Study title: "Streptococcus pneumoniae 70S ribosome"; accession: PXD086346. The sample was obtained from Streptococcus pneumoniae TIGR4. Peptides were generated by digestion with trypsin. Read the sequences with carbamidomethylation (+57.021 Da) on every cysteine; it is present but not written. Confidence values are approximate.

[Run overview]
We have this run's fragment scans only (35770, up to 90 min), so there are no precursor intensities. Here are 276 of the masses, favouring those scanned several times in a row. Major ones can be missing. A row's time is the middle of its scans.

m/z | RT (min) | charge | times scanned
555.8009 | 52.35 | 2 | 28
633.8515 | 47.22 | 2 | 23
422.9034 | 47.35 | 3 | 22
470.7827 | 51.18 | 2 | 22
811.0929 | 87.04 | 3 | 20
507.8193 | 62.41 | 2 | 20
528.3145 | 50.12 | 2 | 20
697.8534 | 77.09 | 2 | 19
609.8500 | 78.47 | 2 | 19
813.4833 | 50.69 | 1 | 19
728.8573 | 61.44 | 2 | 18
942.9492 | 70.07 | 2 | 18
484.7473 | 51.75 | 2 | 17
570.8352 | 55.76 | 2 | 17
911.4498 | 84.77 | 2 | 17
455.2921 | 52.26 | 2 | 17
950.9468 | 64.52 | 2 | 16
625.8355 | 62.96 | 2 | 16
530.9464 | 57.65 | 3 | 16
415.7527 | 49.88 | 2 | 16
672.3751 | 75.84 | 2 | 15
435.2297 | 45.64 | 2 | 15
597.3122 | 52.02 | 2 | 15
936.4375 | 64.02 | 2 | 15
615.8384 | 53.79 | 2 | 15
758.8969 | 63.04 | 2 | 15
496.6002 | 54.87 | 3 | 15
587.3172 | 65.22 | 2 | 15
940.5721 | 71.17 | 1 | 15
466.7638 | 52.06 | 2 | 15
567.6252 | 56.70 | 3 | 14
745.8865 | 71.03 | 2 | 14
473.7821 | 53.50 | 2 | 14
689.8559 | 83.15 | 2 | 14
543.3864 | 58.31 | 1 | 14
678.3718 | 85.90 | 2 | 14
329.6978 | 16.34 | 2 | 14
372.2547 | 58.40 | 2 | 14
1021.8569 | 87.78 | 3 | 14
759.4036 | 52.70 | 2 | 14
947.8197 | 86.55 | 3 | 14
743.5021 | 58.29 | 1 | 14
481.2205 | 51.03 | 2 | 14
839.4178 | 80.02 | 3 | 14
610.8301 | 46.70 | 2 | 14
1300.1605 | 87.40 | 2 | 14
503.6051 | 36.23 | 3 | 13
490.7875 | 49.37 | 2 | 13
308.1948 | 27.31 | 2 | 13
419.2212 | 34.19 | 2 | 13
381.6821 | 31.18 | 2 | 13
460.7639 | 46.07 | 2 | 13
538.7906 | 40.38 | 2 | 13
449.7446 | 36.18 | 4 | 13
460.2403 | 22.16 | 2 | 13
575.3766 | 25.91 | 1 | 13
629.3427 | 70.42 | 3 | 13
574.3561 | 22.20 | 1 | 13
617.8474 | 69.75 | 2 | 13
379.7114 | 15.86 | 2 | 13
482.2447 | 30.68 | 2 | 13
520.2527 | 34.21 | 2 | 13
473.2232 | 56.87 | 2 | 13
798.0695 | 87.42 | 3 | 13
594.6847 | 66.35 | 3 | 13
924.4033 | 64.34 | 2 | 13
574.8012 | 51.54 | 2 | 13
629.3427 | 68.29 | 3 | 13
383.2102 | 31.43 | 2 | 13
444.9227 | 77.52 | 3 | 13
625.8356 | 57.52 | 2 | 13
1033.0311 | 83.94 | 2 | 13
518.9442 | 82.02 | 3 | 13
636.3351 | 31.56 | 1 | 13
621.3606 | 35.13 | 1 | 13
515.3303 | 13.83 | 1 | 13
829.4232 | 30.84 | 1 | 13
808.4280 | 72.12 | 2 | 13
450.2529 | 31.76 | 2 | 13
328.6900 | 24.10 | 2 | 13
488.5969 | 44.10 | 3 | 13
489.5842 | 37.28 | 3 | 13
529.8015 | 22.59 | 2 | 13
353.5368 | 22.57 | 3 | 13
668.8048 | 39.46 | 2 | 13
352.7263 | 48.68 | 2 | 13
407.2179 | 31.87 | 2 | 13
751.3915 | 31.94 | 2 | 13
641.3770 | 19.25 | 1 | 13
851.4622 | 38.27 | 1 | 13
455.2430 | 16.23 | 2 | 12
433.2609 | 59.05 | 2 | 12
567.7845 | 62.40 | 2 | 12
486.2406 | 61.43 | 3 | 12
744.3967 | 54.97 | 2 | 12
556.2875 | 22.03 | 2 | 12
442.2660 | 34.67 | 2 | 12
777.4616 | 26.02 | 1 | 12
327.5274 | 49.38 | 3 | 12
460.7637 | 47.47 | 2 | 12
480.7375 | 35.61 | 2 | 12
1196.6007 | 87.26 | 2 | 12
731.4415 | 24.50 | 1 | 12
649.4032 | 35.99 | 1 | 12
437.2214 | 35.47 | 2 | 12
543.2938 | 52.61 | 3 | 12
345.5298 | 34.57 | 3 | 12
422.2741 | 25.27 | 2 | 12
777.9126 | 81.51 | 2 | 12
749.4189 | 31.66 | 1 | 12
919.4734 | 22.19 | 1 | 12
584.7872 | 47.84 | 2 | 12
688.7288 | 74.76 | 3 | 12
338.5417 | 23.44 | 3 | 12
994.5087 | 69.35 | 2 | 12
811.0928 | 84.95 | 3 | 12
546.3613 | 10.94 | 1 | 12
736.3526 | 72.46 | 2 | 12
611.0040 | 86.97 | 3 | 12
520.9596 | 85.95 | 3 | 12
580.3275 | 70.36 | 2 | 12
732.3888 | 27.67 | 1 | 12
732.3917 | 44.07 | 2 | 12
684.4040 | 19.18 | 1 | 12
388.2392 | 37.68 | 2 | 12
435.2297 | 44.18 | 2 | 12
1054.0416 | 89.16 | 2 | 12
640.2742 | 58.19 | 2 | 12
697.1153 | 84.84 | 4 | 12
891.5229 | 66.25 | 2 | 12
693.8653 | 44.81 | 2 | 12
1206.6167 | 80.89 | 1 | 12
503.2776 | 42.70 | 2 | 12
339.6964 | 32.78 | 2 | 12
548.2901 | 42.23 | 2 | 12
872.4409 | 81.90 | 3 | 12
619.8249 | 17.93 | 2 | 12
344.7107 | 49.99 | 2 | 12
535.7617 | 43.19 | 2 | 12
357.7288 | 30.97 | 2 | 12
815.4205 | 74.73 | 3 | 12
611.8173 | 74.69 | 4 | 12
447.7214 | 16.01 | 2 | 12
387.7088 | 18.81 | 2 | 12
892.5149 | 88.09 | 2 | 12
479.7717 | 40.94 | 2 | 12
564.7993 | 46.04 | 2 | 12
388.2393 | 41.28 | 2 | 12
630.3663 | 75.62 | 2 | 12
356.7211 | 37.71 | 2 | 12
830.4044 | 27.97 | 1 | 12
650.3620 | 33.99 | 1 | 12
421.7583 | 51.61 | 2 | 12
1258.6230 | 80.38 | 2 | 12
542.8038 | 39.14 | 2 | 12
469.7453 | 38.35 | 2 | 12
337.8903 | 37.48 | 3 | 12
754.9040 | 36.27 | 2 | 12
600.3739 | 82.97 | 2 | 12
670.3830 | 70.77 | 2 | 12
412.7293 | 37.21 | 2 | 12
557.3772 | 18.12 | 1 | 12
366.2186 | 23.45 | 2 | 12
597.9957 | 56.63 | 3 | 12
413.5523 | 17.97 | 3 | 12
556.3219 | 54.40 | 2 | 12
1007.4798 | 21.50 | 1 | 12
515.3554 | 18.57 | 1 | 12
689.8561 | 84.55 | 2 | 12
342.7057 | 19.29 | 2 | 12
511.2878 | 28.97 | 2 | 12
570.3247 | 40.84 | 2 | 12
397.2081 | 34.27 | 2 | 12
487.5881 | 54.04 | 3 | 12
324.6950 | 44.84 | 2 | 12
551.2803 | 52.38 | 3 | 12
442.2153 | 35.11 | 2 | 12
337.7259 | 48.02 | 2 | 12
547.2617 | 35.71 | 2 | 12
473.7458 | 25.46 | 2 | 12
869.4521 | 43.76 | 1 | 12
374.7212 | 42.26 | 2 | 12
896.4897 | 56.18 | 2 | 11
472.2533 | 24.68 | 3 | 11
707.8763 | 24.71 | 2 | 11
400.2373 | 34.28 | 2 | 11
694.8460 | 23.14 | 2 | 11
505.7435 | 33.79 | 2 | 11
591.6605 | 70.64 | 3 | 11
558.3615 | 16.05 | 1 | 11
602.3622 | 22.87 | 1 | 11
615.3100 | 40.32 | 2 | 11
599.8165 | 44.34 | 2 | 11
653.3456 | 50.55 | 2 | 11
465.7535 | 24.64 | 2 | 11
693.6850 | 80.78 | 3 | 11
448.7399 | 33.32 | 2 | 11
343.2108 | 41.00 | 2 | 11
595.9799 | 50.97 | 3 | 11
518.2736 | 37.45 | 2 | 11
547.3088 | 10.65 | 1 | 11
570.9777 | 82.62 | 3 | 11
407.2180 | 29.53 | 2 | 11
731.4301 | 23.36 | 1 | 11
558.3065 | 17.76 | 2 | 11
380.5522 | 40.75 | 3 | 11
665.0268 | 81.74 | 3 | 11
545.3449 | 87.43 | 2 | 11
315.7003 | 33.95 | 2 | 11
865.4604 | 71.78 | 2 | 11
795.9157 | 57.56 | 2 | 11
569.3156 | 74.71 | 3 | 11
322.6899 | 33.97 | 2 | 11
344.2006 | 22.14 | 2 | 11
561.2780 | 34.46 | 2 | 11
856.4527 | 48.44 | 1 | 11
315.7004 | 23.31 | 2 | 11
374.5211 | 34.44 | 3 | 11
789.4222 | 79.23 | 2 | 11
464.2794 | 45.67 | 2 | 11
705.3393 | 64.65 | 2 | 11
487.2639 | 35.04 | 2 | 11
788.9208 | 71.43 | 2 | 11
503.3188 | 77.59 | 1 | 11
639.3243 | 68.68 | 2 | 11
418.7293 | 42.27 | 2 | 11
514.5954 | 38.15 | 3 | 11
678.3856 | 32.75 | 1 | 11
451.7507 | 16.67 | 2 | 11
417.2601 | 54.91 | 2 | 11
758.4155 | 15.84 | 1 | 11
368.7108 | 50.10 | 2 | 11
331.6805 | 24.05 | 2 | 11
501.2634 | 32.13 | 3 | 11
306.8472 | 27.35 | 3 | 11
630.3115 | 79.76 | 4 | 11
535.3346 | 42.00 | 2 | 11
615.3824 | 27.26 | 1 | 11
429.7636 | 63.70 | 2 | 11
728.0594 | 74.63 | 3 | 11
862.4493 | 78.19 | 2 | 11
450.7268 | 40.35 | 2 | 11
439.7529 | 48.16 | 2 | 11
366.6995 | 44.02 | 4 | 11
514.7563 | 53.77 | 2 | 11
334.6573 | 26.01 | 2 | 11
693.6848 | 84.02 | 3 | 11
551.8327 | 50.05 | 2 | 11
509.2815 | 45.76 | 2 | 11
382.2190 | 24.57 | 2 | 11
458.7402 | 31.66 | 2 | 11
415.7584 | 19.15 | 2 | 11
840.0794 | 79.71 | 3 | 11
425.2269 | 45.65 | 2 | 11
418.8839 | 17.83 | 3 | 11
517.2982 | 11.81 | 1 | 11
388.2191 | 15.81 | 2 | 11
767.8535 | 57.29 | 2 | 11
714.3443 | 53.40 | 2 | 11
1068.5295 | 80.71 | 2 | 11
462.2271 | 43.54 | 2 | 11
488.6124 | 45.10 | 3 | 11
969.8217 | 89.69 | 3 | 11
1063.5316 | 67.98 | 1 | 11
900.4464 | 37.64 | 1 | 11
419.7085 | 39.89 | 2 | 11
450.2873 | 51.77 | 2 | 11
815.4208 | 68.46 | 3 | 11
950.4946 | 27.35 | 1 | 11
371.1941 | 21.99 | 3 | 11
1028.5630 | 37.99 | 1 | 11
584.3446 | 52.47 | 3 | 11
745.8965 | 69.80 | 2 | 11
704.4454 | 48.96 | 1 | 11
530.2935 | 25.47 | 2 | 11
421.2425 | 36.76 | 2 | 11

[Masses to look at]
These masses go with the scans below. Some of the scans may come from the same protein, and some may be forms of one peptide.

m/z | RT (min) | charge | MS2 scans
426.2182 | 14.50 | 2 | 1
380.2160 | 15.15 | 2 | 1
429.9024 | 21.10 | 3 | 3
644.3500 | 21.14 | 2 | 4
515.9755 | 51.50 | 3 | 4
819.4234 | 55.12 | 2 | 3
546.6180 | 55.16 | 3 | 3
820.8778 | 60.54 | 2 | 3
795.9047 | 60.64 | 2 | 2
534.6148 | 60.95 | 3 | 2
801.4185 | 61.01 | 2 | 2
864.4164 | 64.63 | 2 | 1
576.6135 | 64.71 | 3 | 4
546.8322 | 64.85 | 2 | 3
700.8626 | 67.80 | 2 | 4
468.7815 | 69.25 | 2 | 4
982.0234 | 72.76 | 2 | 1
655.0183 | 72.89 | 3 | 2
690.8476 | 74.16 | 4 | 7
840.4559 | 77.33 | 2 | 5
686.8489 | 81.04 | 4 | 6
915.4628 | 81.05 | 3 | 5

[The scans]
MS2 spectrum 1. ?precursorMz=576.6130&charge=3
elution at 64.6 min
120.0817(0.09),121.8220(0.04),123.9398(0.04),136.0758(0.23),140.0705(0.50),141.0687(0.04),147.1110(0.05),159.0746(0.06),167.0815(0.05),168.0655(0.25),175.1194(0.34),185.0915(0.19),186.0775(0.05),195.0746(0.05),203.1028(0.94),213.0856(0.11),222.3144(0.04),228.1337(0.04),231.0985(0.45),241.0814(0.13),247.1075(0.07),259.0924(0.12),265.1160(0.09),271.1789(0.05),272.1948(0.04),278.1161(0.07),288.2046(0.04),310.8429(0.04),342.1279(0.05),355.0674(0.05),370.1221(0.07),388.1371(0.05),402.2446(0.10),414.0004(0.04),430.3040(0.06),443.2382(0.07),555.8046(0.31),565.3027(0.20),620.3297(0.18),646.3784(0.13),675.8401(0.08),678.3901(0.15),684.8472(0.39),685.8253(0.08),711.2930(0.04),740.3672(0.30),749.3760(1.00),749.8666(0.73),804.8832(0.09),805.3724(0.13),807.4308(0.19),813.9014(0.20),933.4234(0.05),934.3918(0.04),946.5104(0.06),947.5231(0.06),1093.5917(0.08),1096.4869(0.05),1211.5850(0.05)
Peak identities:
| m/z | ion |
|---|---|
| 175.1194 | y1+ |
| 288.2046 | y2+ |
| 402.2446 | y3+ |
| 565.3027 | y4+ |
| 678.3901 | y5+ |
| 807.4308 | y6+ |
| 555.8046 | y8++ |
| 620.3297 | y9++ |
| 684.8472 | y10++ |
| 749.3760 | y11++ |
| 813.9014 | y12++ |
| 231.0985 | b2+ |
| 271.1789 | y2-NH3+ |
| 946.5104 | y7-NH3+ |
| 1093.5917 | y8-NH3+ |
| 675.8401 | y10-H2O++ |
| 740.3672 | y11-H2O++ |
| 804.8832 | y12-H2O++ |
| 805.3724 | y12-NH3++ |
| 213.0856 | b2-H2O+ |
| 342.1279 | b3-H2O+ |
| 203.1028 | a2+ |
| 228.1337 | internal NI |
| 241.0814 | internal EE-H2O |
| 259.0924 | internal EE |
| 278.1161 | internal YN |
| 370.1221 | internal EEE-H2O |
| 388.1371 | internal EEE |
| 120.0817 | imm F |
| 136.0758 | imm Y |
Suggested sequence: TEEEEFREIYNIR (confident, 99%)
From: Protein translocase subunit SecA 1 (secA1, Q97PD6) (or a close relative)

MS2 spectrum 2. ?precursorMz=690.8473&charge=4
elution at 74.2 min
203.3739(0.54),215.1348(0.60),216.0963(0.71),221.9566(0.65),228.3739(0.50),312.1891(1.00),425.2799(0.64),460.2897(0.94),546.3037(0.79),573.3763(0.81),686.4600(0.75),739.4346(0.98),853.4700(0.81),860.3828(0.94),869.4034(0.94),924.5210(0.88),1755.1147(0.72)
Peak identities:
| m/z | ion |
|---|---|
| 546.3037 | y4+ |
| 869.4034 | y14++ |
| 312.1891 | b3+ |
| 425.2799 | b4+ |
| 739.4346 | b8+ |
| 853.4700 | b9+ |
| 924.5210 | b10+ |
| 860.3828 | y14-H2O++ |
| 216.0963 | internal SQ |
Suggested sequence: TPLIVSGANAVETSQLYHM[Oxidation]ADHYVK (probable, 90%)
From: Protein translocase subunit SecA 1 (secA1, Q97PD6) (or a close relative)

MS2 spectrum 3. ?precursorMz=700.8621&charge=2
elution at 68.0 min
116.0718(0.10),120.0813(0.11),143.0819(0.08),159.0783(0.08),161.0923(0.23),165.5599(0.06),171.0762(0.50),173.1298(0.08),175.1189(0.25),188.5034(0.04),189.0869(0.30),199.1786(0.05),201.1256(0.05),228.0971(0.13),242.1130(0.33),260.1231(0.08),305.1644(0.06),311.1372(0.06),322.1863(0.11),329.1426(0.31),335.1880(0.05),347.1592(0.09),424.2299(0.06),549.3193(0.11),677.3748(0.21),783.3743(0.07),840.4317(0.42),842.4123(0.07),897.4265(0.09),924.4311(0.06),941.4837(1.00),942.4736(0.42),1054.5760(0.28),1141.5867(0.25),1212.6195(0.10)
Peak identities:
| m/z | ion |
|---|---|
| 175.1189 | y1+ |
| 322.1863 | y2+ |
| 549.3193 | y4+ |
| 677.3748 | y5+ |
| 840.4317 | y6+ |
| 941.4837 | y7+ |
| 1054.5760 | y8+ |
| 1141.5867 | y9+ |
| 1212.6195 | y10+ |
| 189.0869 | b2+ |
| 260.1231 | b3+ |
| 347.1592 | b4+ |
| 305.1644 | y2-NH3+ |
| 171.0762 | b2-H2O+ |
| 242.1130 | b3-H2O+ |
| 329.1426 | b4-H2O+ |
| 161.0923 | a2+ |
| 159.0783 | internal SA |
| 120.0813 | imm F |
Suggested sequence: TSASITYQNLFR (confident, 99%)
From: Protein translocase subunit SecA 1 (secA1, Q97PD6) (or a close relative)

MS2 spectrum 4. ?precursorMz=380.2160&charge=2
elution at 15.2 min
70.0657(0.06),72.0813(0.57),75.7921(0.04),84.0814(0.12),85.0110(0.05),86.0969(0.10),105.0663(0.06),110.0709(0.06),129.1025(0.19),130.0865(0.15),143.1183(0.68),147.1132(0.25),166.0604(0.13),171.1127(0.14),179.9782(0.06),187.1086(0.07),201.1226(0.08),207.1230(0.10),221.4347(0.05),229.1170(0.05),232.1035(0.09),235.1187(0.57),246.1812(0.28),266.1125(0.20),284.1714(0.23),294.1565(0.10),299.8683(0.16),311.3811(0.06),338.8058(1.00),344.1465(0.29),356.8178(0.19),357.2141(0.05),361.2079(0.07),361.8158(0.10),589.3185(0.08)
Peak identities:
| m/z | ion |
|---|---|
| 147.1132 | y1+ |
| 246.1812 | y2+ |
| 361.2079 | y3+ |
| 589.3185 | y5+ |
| 171.1127 | b2+ |
| 129.1025 | y1-H2O+ |
| 130.0865 | y1-NH3+ |
| 143.1183 | a2+ |
| 344.1465 | internal VED |
| 72.0813 | imm V |
| 84.0814 | imm K-NH3 |
Suggested sequence: AVVEDVK (likely, 65%)
From: Protein translocase subunit SecA 1 (secA1, Q97PD6) (or a close relative), if the peptide is right

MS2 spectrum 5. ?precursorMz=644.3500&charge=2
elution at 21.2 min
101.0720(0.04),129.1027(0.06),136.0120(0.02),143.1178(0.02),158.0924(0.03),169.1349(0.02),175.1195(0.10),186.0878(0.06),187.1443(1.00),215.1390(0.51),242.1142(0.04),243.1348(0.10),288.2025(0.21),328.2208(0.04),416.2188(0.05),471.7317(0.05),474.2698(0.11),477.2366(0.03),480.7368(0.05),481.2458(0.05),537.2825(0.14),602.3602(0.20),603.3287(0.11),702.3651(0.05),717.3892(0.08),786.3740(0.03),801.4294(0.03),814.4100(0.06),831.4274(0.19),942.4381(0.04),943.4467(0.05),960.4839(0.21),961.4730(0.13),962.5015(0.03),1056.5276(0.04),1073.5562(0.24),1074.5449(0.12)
Peak identities:
| m/z | ion |
|---|---|
| 175.1195 | y1+ |
| 288.2025 | y2+ |
| 474.2698 | y4+ |
| 602.3602 | y5+ |
| 717.3892 | y6+ |
| 831.4274 | y7+ |
| 416.2188 | y7++ |
| 960.4839 | y8+ |
| 480.7368 | y8++ |
| 1073.5562 | y9+ |
| 537.2825 | y9++ |
| 215.1390 | b2+ |
| 328.2208 | b3+ |
| 158.0924 | y1-NH3+ |
| 814.4100 | y7-NH3+ |
| 943.4467 | y8-NH3+ |
| 471.7317 | y8-H2O++ |
| 1056.5276 | y9-NH3+ |
| 187.1443 | a2+ |
| 243.1348 | internal IE |
Suggested sequence: TIIENDKGEIR (confident, 99%)
From: Protein translocase subunit SecA 1 (secA1, Q97PD6) (or a close relative)

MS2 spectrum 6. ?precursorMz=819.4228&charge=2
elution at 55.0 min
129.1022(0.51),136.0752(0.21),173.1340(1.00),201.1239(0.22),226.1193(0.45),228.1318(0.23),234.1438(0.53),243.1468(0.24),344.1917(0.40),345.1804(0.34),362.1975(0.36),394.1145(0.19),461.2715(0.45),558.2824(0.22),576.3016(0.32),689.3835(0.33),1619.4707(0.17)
Peak identities:
| m/z | ion |
|---|---|
| 234.1438 | y2+ |
| 362.1975 | y3+ |
| 461.2715 | y4+ |
| 576.3016 | y5+ |
| 689.3835 | y6+ |
| 201.1239 | b2+ |
| 558.2824 | b5+ |
| 129.1022 | y1-H2O+ |
| 344.1917 | y3-H2O+ |
| 345.1804 | y3-NH3+ |
| 228.1318 | internal LN |
| 243.1468 | internal NK |
| 136.0752 | imm Y |
Suggested sequence: SLNKDDYIIDVQSK (confident, 99%)
From: Protein translocase subunit SecA 1 (secA1, Q97PD6) (or a close relative)

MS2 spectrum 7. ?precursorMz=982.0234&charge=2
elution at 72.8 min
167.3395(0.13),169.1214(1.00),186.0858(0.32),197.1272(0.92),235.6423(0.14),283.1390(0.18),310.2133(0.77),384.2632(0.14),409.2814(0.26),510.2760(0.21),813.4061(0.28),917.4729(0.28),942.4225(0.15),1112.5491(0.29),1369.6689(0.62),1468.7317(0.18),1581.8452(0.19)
Peak identities:
| m/z | ion |
|---|---|
| 813.4061 | y7+ |
| 1112.5491 | y10+ |
| 1369.6689 | y13+ |
| 1468.7317 | y14+ |
| 1581.8452 | y15+ |
| 186.0858 | b2+ |
| 283.1390 | b3+ |
| 310.2133 | internal PVL |
| 409.2814 | internal PVLV |
Suggested sequence: GQPVLVGTVAVETSDYISK (probable, 90%)
From: Protein translocase subunit SecA 1 (secA1, Q97PD6) (or a close relative)

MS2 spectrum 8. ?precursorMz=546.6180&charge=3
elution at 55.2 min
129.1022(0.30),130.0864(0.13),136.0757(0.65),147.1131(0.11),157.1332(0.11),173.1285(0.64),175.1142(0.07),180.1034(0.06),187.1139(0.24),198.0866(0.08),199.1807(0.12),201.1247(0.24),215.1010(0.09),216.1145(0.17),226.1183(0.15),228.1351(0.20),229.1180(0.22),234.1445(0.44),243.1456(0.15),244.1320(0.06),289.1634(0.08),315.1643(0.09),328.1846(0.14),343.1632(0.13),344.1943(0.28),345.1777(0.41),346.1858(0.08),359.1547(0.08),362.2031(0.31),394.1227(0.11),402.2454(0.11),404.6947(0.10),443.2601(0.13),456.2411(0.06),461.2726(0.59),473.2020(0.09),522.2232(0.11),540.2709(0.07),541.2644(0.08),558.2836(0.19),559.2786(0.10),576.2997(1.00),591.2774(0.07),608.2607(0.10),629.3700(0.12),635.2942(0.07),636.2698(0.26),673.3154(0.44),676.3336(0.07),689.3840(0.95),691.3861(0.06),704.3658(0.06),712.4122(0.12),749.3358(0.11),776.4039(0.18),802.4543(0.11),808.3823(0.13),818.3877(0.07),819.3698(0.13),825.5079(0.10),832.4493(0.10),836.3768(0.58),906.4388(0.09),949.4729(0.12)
The same neutral mass as scan 6, at another charge and at about the same time. Shared peaks include scan 6's b2+, b5+, y2+, y3+, y4+, y5+ and y6+.
Peak identities:
| m/z | ion |
|---|---|
| 147.1131 | y1+ |
| 234.1445 | y2+ |
| 362.2031 | y3+ |
| 461.2726 | y4+ |
| 576.2997 | y5+ |
| 689.3840 | y6+ |
| 201.1247 | b2+ |
| 315.1643 | b3+ |
| 443.2601 | b4+ |
| 558.2836 | b5+ |
| 673.3154 | b6+ |
| 836.3768 | b7+ |
| 949.4729 | b8+ |
| 129.1022 | y1-H2O+ |
| 130.0864 | y1-NH3+ |
| 344.1943 | y3-H2O+ |
| 345.1777 | y3-NH3+ |
| 559.2786 | y5-NH3+ |
| 540.2709 | b5-H2O+ |
| 541.2644 | b5-NH3+ |
| 173.1285 | a2+ |
| 808.3823 | a7+ |
| 215.1010 | internal DV |
| 228.1351 | internal LN |
| 229.1180 | internal ID |
| 243.1456 | internal NK |
| 328.1846 | internal IDV |
| 343.1632 | internal DVQ |
| 359.1547 | internal KDD |
| 394.1227 | internal DDY |
| 473.2020 | internal NKDD |
| 522.2232 | internal KDDY |
| 136.0757 | imm Y |
Suggested sequence: SLNKDDYIIDVQSK (confident, 99%)
From: Protein translocase subunit SecA 1 (secA1, Q97PD6) (or a close relative)

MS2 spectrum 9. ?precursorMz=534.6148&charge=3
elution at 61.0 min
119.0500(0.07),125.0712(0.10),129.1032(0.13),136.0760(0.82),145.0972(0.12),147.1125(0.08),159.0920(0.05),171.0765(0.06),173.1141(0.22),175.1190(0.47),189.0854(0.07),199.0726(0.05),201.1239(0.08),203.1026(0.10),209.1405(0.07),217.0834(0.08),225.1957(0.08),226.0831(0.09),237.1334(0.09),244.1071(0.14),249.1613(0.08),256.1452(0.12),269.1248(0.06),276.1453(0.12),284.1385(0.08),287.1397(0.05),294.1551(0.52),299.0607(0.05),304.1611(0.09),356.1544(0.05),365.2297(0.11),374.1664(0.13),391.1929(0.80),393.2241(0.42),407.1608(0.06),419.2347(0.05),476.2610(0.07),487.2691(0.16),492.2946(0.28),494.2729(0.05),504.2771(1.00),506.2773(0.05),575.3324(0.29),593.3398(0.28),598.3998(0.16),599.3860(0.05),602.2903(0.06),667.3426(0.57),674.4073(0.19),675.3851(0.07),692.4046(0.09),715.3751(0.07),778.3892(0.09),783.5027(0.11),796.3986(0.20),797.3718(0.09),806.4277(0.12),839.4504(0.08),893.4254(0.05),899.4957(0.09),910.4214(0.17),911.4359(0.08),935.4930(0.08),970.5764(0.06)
Peak identities:
| m/z | ion |
|---|---|
| 175.1190 | y1+ |
| 304.1611 | y2+ |
| 391.1929 | y3+ |
| 504.2771 | y4+ |
| 667.3426 | y5+ |
| 910.4214 | y7+ |
| 294.1551 | b3+ |
| 393.2241 | b4+ |
| 492.2946 | b5+ |
| 593.3398 | b6+ |
| 692.4046 | b7+ |
| 935.4930 | b9+ |
| 374.1664 | y3-NH3+ |
| 276.1453 | b3-H2O+ |
| 575.3324 | b6-H2O+ |
| 129.1032 | a2+ |
| 365.2297 | a4+ |
| 189.0854 | internal SE-CO |
| 199.0726 | internal SE-H2O |
| 201.1239 | internal VT |
| 209.1405 | internal VH-CO |
| 217.0834 | internal SE |
| 237.1334 | internal VH |
| 136.0760 | imm Y |
Suggested sequence: GVHVVTVNEYLSER (confident, 99%)
From: Protein translocase subunit SecA 1 (secA1, Q97PD6) (or a close relative)

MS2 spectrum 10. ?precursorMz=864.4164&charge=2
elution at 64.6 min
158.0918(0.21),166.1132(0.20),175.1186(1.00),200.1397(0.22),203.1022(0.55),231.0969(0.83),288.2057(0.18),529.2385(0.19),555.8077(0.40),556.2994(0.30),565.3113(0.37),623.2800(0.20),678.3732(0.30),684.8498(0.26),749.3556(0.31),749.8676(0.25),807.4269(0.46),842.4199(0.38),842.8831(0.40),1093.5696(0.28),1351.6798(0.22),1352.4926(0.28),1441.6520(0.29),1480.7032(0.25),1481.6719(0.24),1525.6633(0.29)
Same neutral mass as scan 1, at another charge and at about the same time. Recurring here: that scan's b2+, y1+, y2+, y4+, y6+, y8++ and y10++.
Peak identities:
| m/z | ion |
|---|---|
| 175.1186 | y1+ |
| 288.2057 | y2+ |
| 565.3113 | y4+ |
| 807.4269 | y6+ |
| 555.8077 | y8++ |
| 684.8498 | y10++ |
| 749.3556 | y11++ |
| 231.0969 | b2+ |
| 158.0918 | y1-NH3+ |
| 1093.5696 | y8-NH3+ |
| 1351.6798 | y10-NH3+ |
| 1480.7032 | y11-NH3+ |
| 203.1022 | a2+ |
Suggested sequence: TEEEEFREIYNIR (confident, 99%)
From: Protein translocase subunit SecA 1 (secA1, Q97PD6) (or a close relative)

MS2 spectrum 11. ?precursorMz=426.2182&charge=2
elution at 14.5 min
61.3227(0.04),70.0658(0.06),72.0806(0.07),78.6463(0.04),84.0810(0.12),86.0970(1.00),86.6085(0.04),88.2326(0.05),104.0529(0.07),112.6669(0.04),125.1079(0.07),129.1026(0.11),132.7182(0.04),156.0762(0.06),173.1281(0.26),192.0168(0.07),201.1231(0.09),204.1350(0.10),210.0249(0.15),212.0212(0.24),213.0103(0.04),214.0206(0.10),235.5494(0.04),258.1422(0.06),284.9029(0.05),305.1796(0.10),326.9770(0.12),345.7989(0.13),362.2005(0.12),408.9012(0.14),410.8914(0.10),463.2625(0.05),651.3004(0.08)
Peak identities:
| m/z | ion |
|---|---|
| 204.1350 | y2+ |
| 305.1796 | y3+ |
| 362.2005 | y4+ |
| 651.3004 | y7+ |
| 201.1231 | b2+ |
| 258.1422 | b3+ |
| 129.1026 | y1-H2O+ |
| 173.1281 | a2+ |
| 84.0810 | imm K-NH3 |
| 86.0970 | imm L/I |
| 104.0529 | imm M |
Suggested sequence: LSGMTGTGK (confident, 98%)
From: Protein translocase subunit SecA 1 (secA1, Q97PD6) (or a close relative)

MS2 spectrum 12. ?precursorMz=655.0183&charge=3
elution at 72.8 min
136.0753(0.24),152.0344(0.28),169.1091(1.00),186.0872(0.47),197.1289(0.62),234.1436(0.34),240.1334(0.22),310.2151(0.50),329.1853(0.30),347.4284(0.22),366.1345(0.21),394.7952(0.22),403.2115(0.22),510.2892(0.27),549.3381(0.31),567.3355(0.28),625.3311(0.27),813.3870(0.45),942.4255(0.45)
Peak identities:
| m/z | ion |
|---|---|
| 234.1436 | y2+ |
| 510.2892 | y4+ |
| 625.3311 | y5+ |
| 813.3870 | y7+ |
| 942.4255 | y8+ |
| 186.0872 | b2+ |
| 136.0753 | imm Y |
Suggested sequence: GQPVLVGTVAVETSDYISK (probable, 90%)
From: Protein translocase subunit SecA 1 (secA1, Q97PD6) (or a close relative)

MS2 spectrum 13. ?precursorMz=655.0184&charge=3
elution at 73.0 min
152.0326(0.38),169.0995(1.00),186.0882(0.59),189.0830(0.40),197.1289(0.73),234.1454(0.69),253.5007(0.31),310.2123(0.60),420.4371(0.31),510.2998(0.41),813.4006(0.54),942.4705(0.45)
Same precursor as scan 12 and at about the same time. The peaks in common include that scan's b2+, y2+, y4+ and y7+.
Peak identities:
| m/z | ion |
|---|---|
| 234.1454 | y2+ |
| 510.2998 | y4+ |
| 813.4006 | y7+ |
| 186.0882 | b2+ |
| 310.2123 | internal PVL |
Suggested sequence: GQPVLVGTVAVETSDYISK (possible, 60%)
From: Protein translocase subunit SecA 1 (secA1, Q97PD6) (or a close relative), if the peptide is right

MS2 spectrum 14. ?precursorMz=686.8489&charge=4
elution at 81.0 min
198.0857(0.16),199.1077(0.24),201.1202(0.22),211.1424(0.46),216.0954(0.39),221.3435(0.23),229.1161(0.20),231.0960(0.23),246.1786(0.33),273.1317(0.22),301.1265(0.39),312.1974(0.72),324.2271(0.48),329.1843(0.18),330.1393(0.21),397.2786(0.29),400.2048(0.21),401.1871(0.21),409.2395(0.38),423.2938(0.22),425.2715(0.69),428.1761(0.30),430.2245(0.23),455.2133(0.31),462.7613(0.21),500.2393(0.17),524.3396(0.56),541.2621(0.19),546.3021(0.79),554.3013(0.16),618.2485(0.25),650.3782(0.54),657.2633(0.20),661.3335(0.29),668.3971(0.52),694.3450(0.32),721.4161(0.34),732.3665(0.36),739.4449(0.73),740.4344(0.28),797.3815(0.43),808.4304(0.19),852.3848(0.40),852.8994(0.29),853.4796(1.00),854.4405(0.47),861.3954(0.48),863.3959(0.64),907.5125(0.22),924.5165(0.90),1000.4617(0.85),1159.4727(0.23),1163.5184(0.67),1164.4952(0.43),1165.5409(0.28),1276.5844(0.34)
Against scan 2, the neutral mass is about 15.99 Da lighter. Shared peaks include scan 2's b3+, b4+, b8+, b9+, b10+ and y4+. Shifted by that mass, divided by the ion's charge: that scan's y14++ to 861.3954.
Peak identities:
| m/z | ion |
|---|---|
| 246.1786 | y2+ |
| 409.2395 | y3+ |
| 546.3021 | y4+ |
| 661.3335 | y5+ |
| 732.3665 | y6+ |
| 863.3959 | y7+ |
| 1000.4617 | y8+ |
| 1163.5184 | y9+ |
| 861.3954 | y14++ |
| 199.1077 | b2+ |
| 312.1974 | b3+ |
| 425.2715 | b4+ |
| 524.3396 | b5+ |
| 668.3971 | b7+ |
| 739.4449 | b8+ |
| 853.4796 | b9+ |
| 924.5165 | b10+ |
| 852.3848 | y14-H2O++ |
| 852.8994 | y14-NH3++ |
| 650.3782 | b7-H2O+ |
| 721.4161 | b8-H2O+ |
| 397.2786 | a4+ |
| 198.0857 | internal SQ-H2O |
| 211.1424 | internal PL |
| 216.0954 | internal SQ |
| 229.1161 | internal VE |
| 231.0960 | internal ET |
| 273.1317 | internal YH-CO |
| 301.1265 | internal YH |
| 324.2271 | internal PLI |
| 330.1393 | internal SGAN |
| 423.2938 | internal PLIV |
Suggested sequence: TPLIVSGANAVETSQLYHMADHYVK (probable, 95%)
From: Protein translocase subunit SecA 1 (secA1, Q97PD6) (or a close relative)

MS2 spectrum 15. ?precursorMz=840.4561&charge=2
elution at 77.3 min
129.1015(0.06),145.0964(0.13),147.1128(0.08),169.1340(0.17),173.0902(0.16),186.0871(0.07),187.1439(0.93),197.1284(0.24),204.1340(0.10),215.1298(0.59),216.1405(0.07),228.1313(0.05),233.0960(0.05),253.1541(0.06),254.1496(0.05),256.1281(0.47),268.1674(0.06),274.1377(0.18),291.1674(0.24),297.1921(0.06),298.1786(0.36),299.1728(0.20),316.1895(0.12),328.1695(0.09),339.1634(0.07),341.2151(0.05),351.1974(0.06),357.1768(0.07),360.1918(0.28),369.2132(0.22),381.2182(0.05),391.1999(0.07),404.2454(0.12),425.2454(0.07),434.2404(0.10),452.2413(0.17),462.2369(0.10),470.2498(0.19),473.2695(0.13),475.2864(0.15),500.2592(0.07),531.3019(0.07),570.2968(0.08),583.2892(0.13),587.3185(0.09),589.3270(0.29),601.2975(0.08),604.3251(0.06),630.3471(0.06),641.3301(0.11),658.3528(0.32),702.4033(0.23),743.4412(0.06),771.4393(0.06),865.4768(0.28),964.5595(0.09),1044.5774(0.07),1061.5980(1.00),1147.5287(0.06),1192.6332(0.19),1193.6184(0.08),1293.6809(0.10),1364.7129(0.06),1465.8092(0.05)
Peak identities:
| m/z | ion |
|---|---|
| 147.1128 | y1+ |
| 204.1340 | y2+ |
| 291.1674 | y3+ |
| 404.2454 | y4+ |
| 475.2864 | y5+ |
| 589.3270 | y6+ |
| 702.4033 | y7+ |
| 865.4768 | y8+ |
| 964.5595 | y9+ |
| 1061.5980 | y10+ |
| 531.3019 | y10++ |
| 1192.6332 | y11+ |
| 1293.6809 | y12+ |
| 1364.7129 | y13+ |
| 316.1895 | b3+ |
| 129.1015 | y1-H2O+ |
| 274.1377 | y3-NH3+ |
| 1044.5774 | y10-NH3+ |
| 197.1284 | b2-H2O+ |
| 298.1786 | b3-H2O+ |
| 369.2132 | b4-H2O+ |
| 601.2975 | b6-H2O+ |
| 187.1439 | a2+ |
| 145.0964 | internal TA-CO |
| 173.0902 | internal TA |
| 186.0871 | internal NA |
| 233.0960 | internal TM |
| 299.1728 | internal LNA |
| 328.1695 | internal MPV |
| 360.1918 | internal PVY |
| 391.1999 | internal YLN |
| 462.2369 | internal YLNA |
| 587.3185 | internal PVYLN |
| 658.3528 | internal PVYLNA |
Suggested sequence: TLTATMPVYLNALSGK (confident, 99%)
From: Protein translocase subunit SecA 1 (secA1, Q97PD6) (or a close relative)

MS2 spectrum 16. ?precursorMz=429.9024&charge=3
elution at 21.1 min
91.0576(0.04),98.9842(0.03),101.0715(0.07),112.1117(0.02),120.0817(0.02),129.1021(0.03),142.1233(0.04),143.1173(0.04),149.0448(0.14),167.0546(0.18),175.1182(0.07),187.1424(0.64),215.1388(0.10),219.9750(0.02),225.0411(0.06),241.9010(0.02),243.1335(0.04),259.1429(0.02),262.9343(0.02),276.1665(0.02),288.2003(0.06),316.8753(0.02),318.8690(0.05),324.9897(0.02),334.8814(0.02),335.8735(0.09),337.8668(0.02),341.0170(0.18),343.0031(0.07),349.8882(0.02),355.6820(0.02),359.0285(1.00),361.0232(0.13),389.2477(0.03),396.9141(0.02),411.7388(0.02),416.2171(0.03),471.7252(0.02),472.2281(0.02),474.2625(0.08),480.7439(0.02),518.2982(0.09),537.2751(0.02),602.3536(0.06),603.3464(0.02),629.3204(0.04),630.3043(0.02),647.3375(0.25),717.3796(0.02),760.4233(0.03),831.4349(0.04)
Same neutral mass as scan 5, in a different charge state and at about the same time. Recurring here: scan 5's y2+, y4+, y5+, y6+, y7+, y7++, y8++ and y9++.
Peak identities:
| m/z | ion |
|---|---|
| 175.1182 | y1+ |
| 288.2003 | y2+ |
| 474.2625 | y4+ |
| 602.3536 | y5+ |
| 717.3796 | y6+ |
| 831.4349 | y7+ |
| 416.2171 | y7++ |
| 480.7439 | y8++ |
| 537.2751 | y9++ |
| 215.1388 | b2+ |
| 471.7252 | y8-H2O++ |
| 472.2281 | y8-NH3++ |
| 187.1424 | a2+ |
Suggested sequence: TIIENDKGEIR (confident, 99%)
From: Protein translocase subunit SecA 1 (secA1, Q97PD6) (or a close relative)

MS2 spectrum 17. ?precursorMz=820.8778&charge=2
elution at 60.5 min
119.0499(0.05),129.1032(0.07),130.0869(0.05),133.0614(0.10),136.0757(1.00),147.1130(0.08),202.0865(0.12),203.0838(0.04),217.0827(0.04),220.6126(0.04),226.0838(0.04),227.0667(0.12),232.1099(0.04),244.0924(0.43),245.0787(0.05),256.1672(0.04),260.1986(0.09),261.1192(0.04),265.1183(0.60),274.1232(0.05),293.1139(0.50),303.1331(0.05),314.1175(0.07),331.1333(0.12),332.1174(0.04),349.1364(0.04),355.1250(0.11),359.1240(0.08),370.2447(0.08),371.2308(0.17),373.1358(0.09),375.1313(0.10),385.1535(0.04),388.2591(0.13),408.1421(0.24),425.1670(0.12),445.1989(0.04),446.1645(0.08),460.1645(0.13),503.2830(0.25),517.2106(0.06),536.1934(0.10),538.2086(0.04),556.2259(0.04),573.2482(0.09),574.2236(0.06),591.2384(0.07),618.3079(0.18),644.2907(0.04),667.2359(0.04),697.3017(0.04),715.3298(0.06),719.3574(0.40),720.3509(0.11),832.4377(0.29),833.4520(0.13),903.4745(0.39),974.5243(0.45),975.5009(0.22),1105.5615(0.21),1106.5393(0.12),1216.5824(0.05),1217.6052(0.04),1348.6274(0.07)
Peak identities:
| m/z | ion |
|---|---|
| 147.1130 | y1+ |
| 260.1986 | y2+ |
| 388.2591 | y3+ |
| 503.2830 | y4+ |
| 618.3079 | y5+ |
| 719.3574 | y6+ |
| 832.4377 | y7+ |
| 903.4745 | y8+ |
| 974.5243 | y9+ |
| 1105.5615 | y10+ |
| 1348.6274 | y12+ |
| 293.1139 | b2+ |
| 408.1421 | b3+ |
| 536.1934 | b4+ |
| 667.2359 | b5+ |
| 129.1032 | y1-H2O+ |
| 130.0869 | y1-NH3+ |
| 370.2447 | y3-H2O+ |
| 371.2308 | y3-NH3+ |
| 1216.5824 | y11-NH3+ |
| 265.1183 | a2+ |
| 203.0838 | internal MA |
| 217.0827 | internal TD |
| 227.0667 | internal ED-H2O |
| 244.0924 | internal DQ |
| 245.0787 | internal ED |
| 256.1672 | internal AAL |
| 274.1232 | internal MAA |
| 355.1250 | internal EDQ-H2O |
| 373.1358 | internal EDQ |
| 375.1313 | internal DQM |
| 460.1645 | internal TDDQ |
| 136.0757 | imm Y |
Suggested sequence: YEDQMAALTDDQLK (confident, 99%)
From: Protein translocase subunit SecA 1 (secA1, Q97PD6) (or a close relative)

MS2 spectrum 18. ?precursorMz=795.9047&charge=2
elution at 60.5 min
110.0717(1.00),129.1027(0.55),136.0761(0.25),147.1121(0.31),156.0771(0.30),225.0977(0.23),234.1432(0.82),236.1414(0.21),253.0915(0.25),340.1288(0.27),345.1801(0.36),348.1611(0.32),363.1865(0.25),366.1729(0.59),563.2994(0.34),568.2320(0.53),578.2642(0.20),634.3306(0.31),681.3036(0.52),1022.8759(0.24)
Peak identities:
| m/z | ion |
|---|---|
| 147.1121 | y1+ |
| 234.1432 | y2+ |
| 363.1865 | y3+ |
| 563.2994 | y5+ |
| 634.3306 | y6+ |
| 366.1729 | b3+ |
| 568.2320 | b5+ |
| 681.3036 | b6+ |
| 129.1027 | y1-H2O+ |
| 345.1801 | y3-H2O+ |
| 348.1611 | b3-H2O+ |
| 225.0977 | internal HS |
| 253.0915 | internal DH |
| 110.0717 | imm H |
| 136.0761 | imm Y |
Suggested sequence: IDHSDLLYASIESK (confident, 99%)
From: Protein translocase subunit SecA 1 (secA1, Q97PD6) (or a close relative)

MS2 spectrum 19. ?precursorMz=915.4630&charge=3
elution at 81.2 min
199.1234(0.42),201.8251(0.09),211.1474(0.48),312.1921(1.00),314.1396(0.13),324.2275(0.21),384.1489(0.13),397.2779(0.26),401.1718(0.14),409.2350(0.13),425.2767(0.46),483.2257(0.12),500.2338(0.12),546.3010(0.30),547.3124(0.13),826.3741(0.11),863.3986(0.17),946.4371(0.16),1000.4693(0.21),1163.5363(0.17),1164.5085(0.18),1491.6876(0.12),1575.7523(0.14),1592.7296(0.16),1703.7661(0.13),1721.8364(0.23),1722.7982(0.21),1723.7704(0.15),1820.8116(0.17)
The same neutral mass as scan 14, at another charge and at about the same time. Recurring here: scan 14's b3+, b4+, y4+, y7+, y8+ and y9+.
Peak identities:
| m/z | ion |
|---|---|
| 546.3010 | y4+ |
| 863.3986 | y7+ |
| 1000.4693 | y8+ |
| 1163.5363 | y9+ |
| 1491.6876 | y12+ |
| 1592.7296 | y13+ |
| 946.4371 | y16++ |
| 312.1921 | b3+ |
| 425.2767 | b4+ |
| 1575.7523 | y13-NH3+ |
| 1703.7661 | y14-H2O+ |
| 397.2779 | a4+ |
| 324.2275 | internal PLI |
Suggested sequence: TPLIVSGANAVETSQLYHMADHYVK (probable, 90%)
From: Protein translocase subunit SecA 1 (secA1, Q97PD6) (or a close relative)

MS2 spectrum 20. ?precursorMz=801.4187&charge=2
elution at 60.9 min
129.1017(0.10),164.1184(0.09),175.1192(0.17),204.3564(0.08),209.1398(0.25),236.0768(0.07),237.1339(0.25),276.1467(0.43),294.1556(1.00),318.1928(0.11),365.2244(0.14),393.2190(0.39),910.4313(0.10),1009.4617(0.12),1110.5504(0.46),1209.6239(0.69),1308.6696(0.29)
Same neutral mass as scan 9, in a different charge state and at about the same time. Shared peaks include that scan's b3+, b4+, y1+ and y7+.
Peak identities:
| m/z | ion |
|---|---|
| 175.1192 | y1+ |
| 910.4313 | y7+ |
| 1110.5504 | y9+ |
| 1209.6239 | y10+ |
| 1308.6696 | y11+ |
| 294.1556 | b3+ |
| 393.2190 | b4+ |
| 276.1467 | b3-H2O+ |
| 129.1017 | a2+ |
| 209.1398 | internal VH-CO |
| 237.1339 | internal VH |
Suggested sequence: GVHVVTVNEYLSER (probable, 90%)
From: Protein translocase subunit SecA 1 (secA1, Q97PD6) (or a close relative)

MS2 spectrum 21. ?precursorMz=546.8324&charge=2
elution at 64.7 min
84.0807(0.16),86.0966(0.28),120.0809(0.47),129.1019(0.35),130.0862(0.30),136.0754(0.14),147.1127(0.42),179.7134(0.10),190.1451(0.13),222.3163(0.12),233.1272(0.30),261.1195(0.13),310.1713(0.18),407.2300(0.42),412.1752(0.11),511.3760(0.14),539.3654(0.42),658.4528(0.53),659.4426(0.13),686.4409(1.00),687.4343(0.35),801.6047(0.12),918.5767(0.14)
Peak identities:
| m/z | ion |
|---|---|
| 147.1127 | y1+ |
| 310.1713 | y2+ |
| 407.2300 | y3+ |
| 539.3654 | b5+ |
| 686.4409 | b6+ |
| 129.1019 | y1-H2O+ |
| 130.0862 | y1-NH3+ |
| 84.0807 | imm K-NH3 |
| 86.0966 | imm L/I |
| 120.0809 | imm F |
| 136.0754 | imm Y |
Suggested sequence: RVLGLFPYK (confident, 99%)
From: Protein translocase subunit SecA 1 (secA1, Q97PD6) (or a close relative)

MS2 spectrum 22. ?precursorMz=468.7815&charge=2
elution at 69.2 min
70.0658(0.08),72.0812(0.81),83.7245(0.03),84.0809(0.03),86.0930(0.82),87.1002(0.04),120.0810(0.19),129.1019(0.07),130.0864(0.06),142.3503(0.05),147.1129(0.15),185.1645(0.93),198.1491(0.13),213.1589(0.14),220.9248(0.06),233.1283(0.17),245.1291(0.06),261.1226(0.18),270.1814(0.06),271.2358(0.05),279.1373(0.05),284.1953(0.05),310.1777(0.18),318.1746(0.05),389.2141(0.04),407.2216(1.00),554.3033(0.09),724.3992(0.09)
Against scan 21, this peptide measures about 156.10 Da lighter. Recurring here: scan 21's y1+, y2+ and y3+.
Peak identities:
| m/z | ion |
|---|---|
| 147.1129 | y1+ |
| 310.1777 | y2+ |
| 407.2216 | y3+ |
| 554.3033 | y4+ |
| 724.3992 | y6+ |
| 213.1589 | b2+ |
| 270.1814 | b3+ |
| 129.1019 | y1-H2O+ |
| 130.0864 | y1-NH3+ |
| 185.1645 | a2+ |
| 233.1283 | internal PY-CO |
| 245.1291 | internal FP |
| 261.1226 | internal PY |
| 284.1953 | internal LGL |
| 70.0658 | imm P |
| 72.0812 | imm V |
| 84.0809 | imm K-NH3 |
| 120.0810 | imm F |
Suggested sequence: VLGLFPYK (confident, 99%)
From: Protein translocase subunit SecA 1 (secA1, Q97PD6) (or a close relative)

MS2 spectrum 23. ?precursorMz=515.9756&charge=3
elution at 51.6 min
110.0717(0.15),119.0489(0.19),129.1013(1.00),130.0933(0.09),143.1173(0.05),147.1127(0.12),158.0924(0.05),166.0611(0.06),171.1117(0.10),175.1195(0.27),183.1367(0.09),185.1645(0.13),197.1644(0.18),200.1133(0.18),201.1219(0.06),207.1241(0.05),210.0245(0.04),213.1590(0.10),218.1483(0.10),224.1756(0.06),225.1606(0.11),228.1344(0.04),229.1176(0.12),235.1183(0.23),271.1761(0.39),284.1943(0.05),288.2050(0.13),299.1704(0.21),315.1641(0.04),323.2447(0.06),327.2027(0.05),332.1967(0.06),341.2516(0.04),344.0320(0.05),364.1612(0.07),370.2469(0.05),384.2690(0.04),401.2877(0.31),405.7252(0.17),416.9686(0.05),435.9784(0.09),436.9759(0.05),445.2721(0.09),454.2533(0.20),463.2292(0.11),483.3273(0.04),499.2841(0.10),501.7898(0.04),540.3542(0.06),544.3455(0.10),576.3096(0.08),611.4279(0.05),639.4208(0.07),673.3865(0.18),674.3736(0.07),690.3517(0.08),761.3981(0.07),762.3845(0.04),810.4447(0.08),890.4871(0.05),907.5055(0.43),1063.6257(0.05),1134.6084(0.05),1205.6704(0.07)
Peak identities:
| m/z | ion |
|---|---|
| 147.1127 | y1+ |
| 218.1483 | y2+ |
| 332.1967 | y3+ |
| 445.2721 | y4+ |
| 544.3455 | y5+ |
| 673.3865 | y6+ |
| 810.4447 | y7+ |
| 405.7252 | y7++ |
| 907.5055 | y8+ |
| 454.2533 | y8++ |
| 1134.6084 | y11+ |
| 1205.6704 | y12+ |
| 341.2516 | b3+ |
| 483.3273 | b5+ |
| 540.3542 | b6+ |
| 639.4208 | b7+ |
| 501.7898 | b10++ |
| 129.1013 | y1-H2O+ |
| 201.1219 | y2-NH3+ |
| 315.1641 | y3-NH3+ |
| 890.4871 | y8-NH3+ |
| 224.1756 | b2-H2O+ |
| 225.1606 | b2-NH3+ |
| 323.2447 | b3-H2O+ |
| 611.4279 | a7+ |
| 228.1344 | internal AGV |
| 284.1943 | internal LVA |
| 299.1704 | internal LNA |
| 327.2027 | internal VLN |
| 364.1612 | internal PHE |
| 463.2292 | internal VPHE |
| 576.3096 | internal PHEVL |
| 690.3517 | internal PHEVLN |
| 110.0717 | imm H |
Suggested sequence: KLVAAGVPHEVLNAK (confident, 99%)
From: Protein translocase subunit SecA 1 (secA1, Q97PD6) (or a close relative)

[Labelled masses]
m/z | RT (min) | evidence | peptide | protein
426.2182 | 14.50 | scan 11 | LSGMTGTGK | secA1 (or a close relative)
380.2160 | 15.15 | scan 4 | AVVEDVK (uncertain) | secA1 (or a close relative), if the peptide is right
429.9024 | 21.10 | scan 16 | TIIENDKGEIR | secA1 (or a close relative)
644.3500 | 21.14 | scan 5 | TIIENDKGEIR | secA1 (or a close relative)
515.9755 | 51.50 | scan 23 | KLVAAGVPHEVLNAK | secA1 (or a close relative)
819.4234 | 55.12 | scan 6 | SLNKDDYIIDVQSK | secA1 (or a close relative)
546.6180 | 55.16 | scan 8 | SLNKDDYIIDVQSK | secA1 (or a close relative)
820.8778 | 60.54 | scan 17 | YEDQMAALTDDQLK | secA1 (or a close relative)
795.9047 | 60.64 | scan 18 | IDHSDLLYASIESK | secA1 (or a close relative)
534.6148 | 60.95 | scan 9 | GVHVVTVNEYLSER | secA1 (or a close relative)
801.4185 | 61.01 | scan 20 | GVHVVTVNEYLSER | secA1 (or a close relative)
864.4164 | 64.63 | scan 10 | TEEEEFREIYNIR | secA1 (or a close relative)
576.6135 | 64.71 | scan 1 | TEEEEFREIYNIR | secA1 (or a close relative)
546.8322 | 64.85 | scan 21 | RVLGLFPYK | secA1 (or a close relative)
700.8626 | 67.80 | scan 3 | TSASITYQNLFR | secA1 (or a close relative)
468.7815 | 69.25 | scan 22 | VLGLFPYK | secA1 (or a close relative)
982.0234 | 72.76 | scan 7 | GQPVLVGTVAVETSDYISK | secA1 (or a close relative)
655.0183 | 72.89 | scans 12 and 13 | GQPVLVGTVAVETSDYISK | secA1 (or a close relative)
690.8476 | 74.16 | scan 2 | TPLIVSGANAVETSQLYHM[Oxidation]ADHYVK | secA1 (or a close relative)
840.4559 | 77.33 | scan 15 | TLTATMPVYLNALSGK | secA1 (or a close relative)
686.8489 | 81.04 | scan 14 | TPLIVSGANAVETSQLYHMADHYVK | secA1 (or a close relative)
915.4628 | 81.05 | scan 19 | TPLIVSGANAVETSQLYHMADHYVK | secA1 (or a close relative)

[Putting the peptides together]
- Scans 1, 2, 3, 5, 6, 7, 8, 9, 10, 11, 12, 14, 15, 16, 17, 18, 19, 20, 21, 22 and 23: 14 peptides of Protein translocase subunit SecA 1 (secA1, Q97PD6). These scans cover residues 7-17, 29-42, 75-83, 107-136, 219-257, 352-363, 368-389, 402-415 and 430-463 of its 837 residues. Each could also come from a close relative. Scans 4 and 13 may belong here too.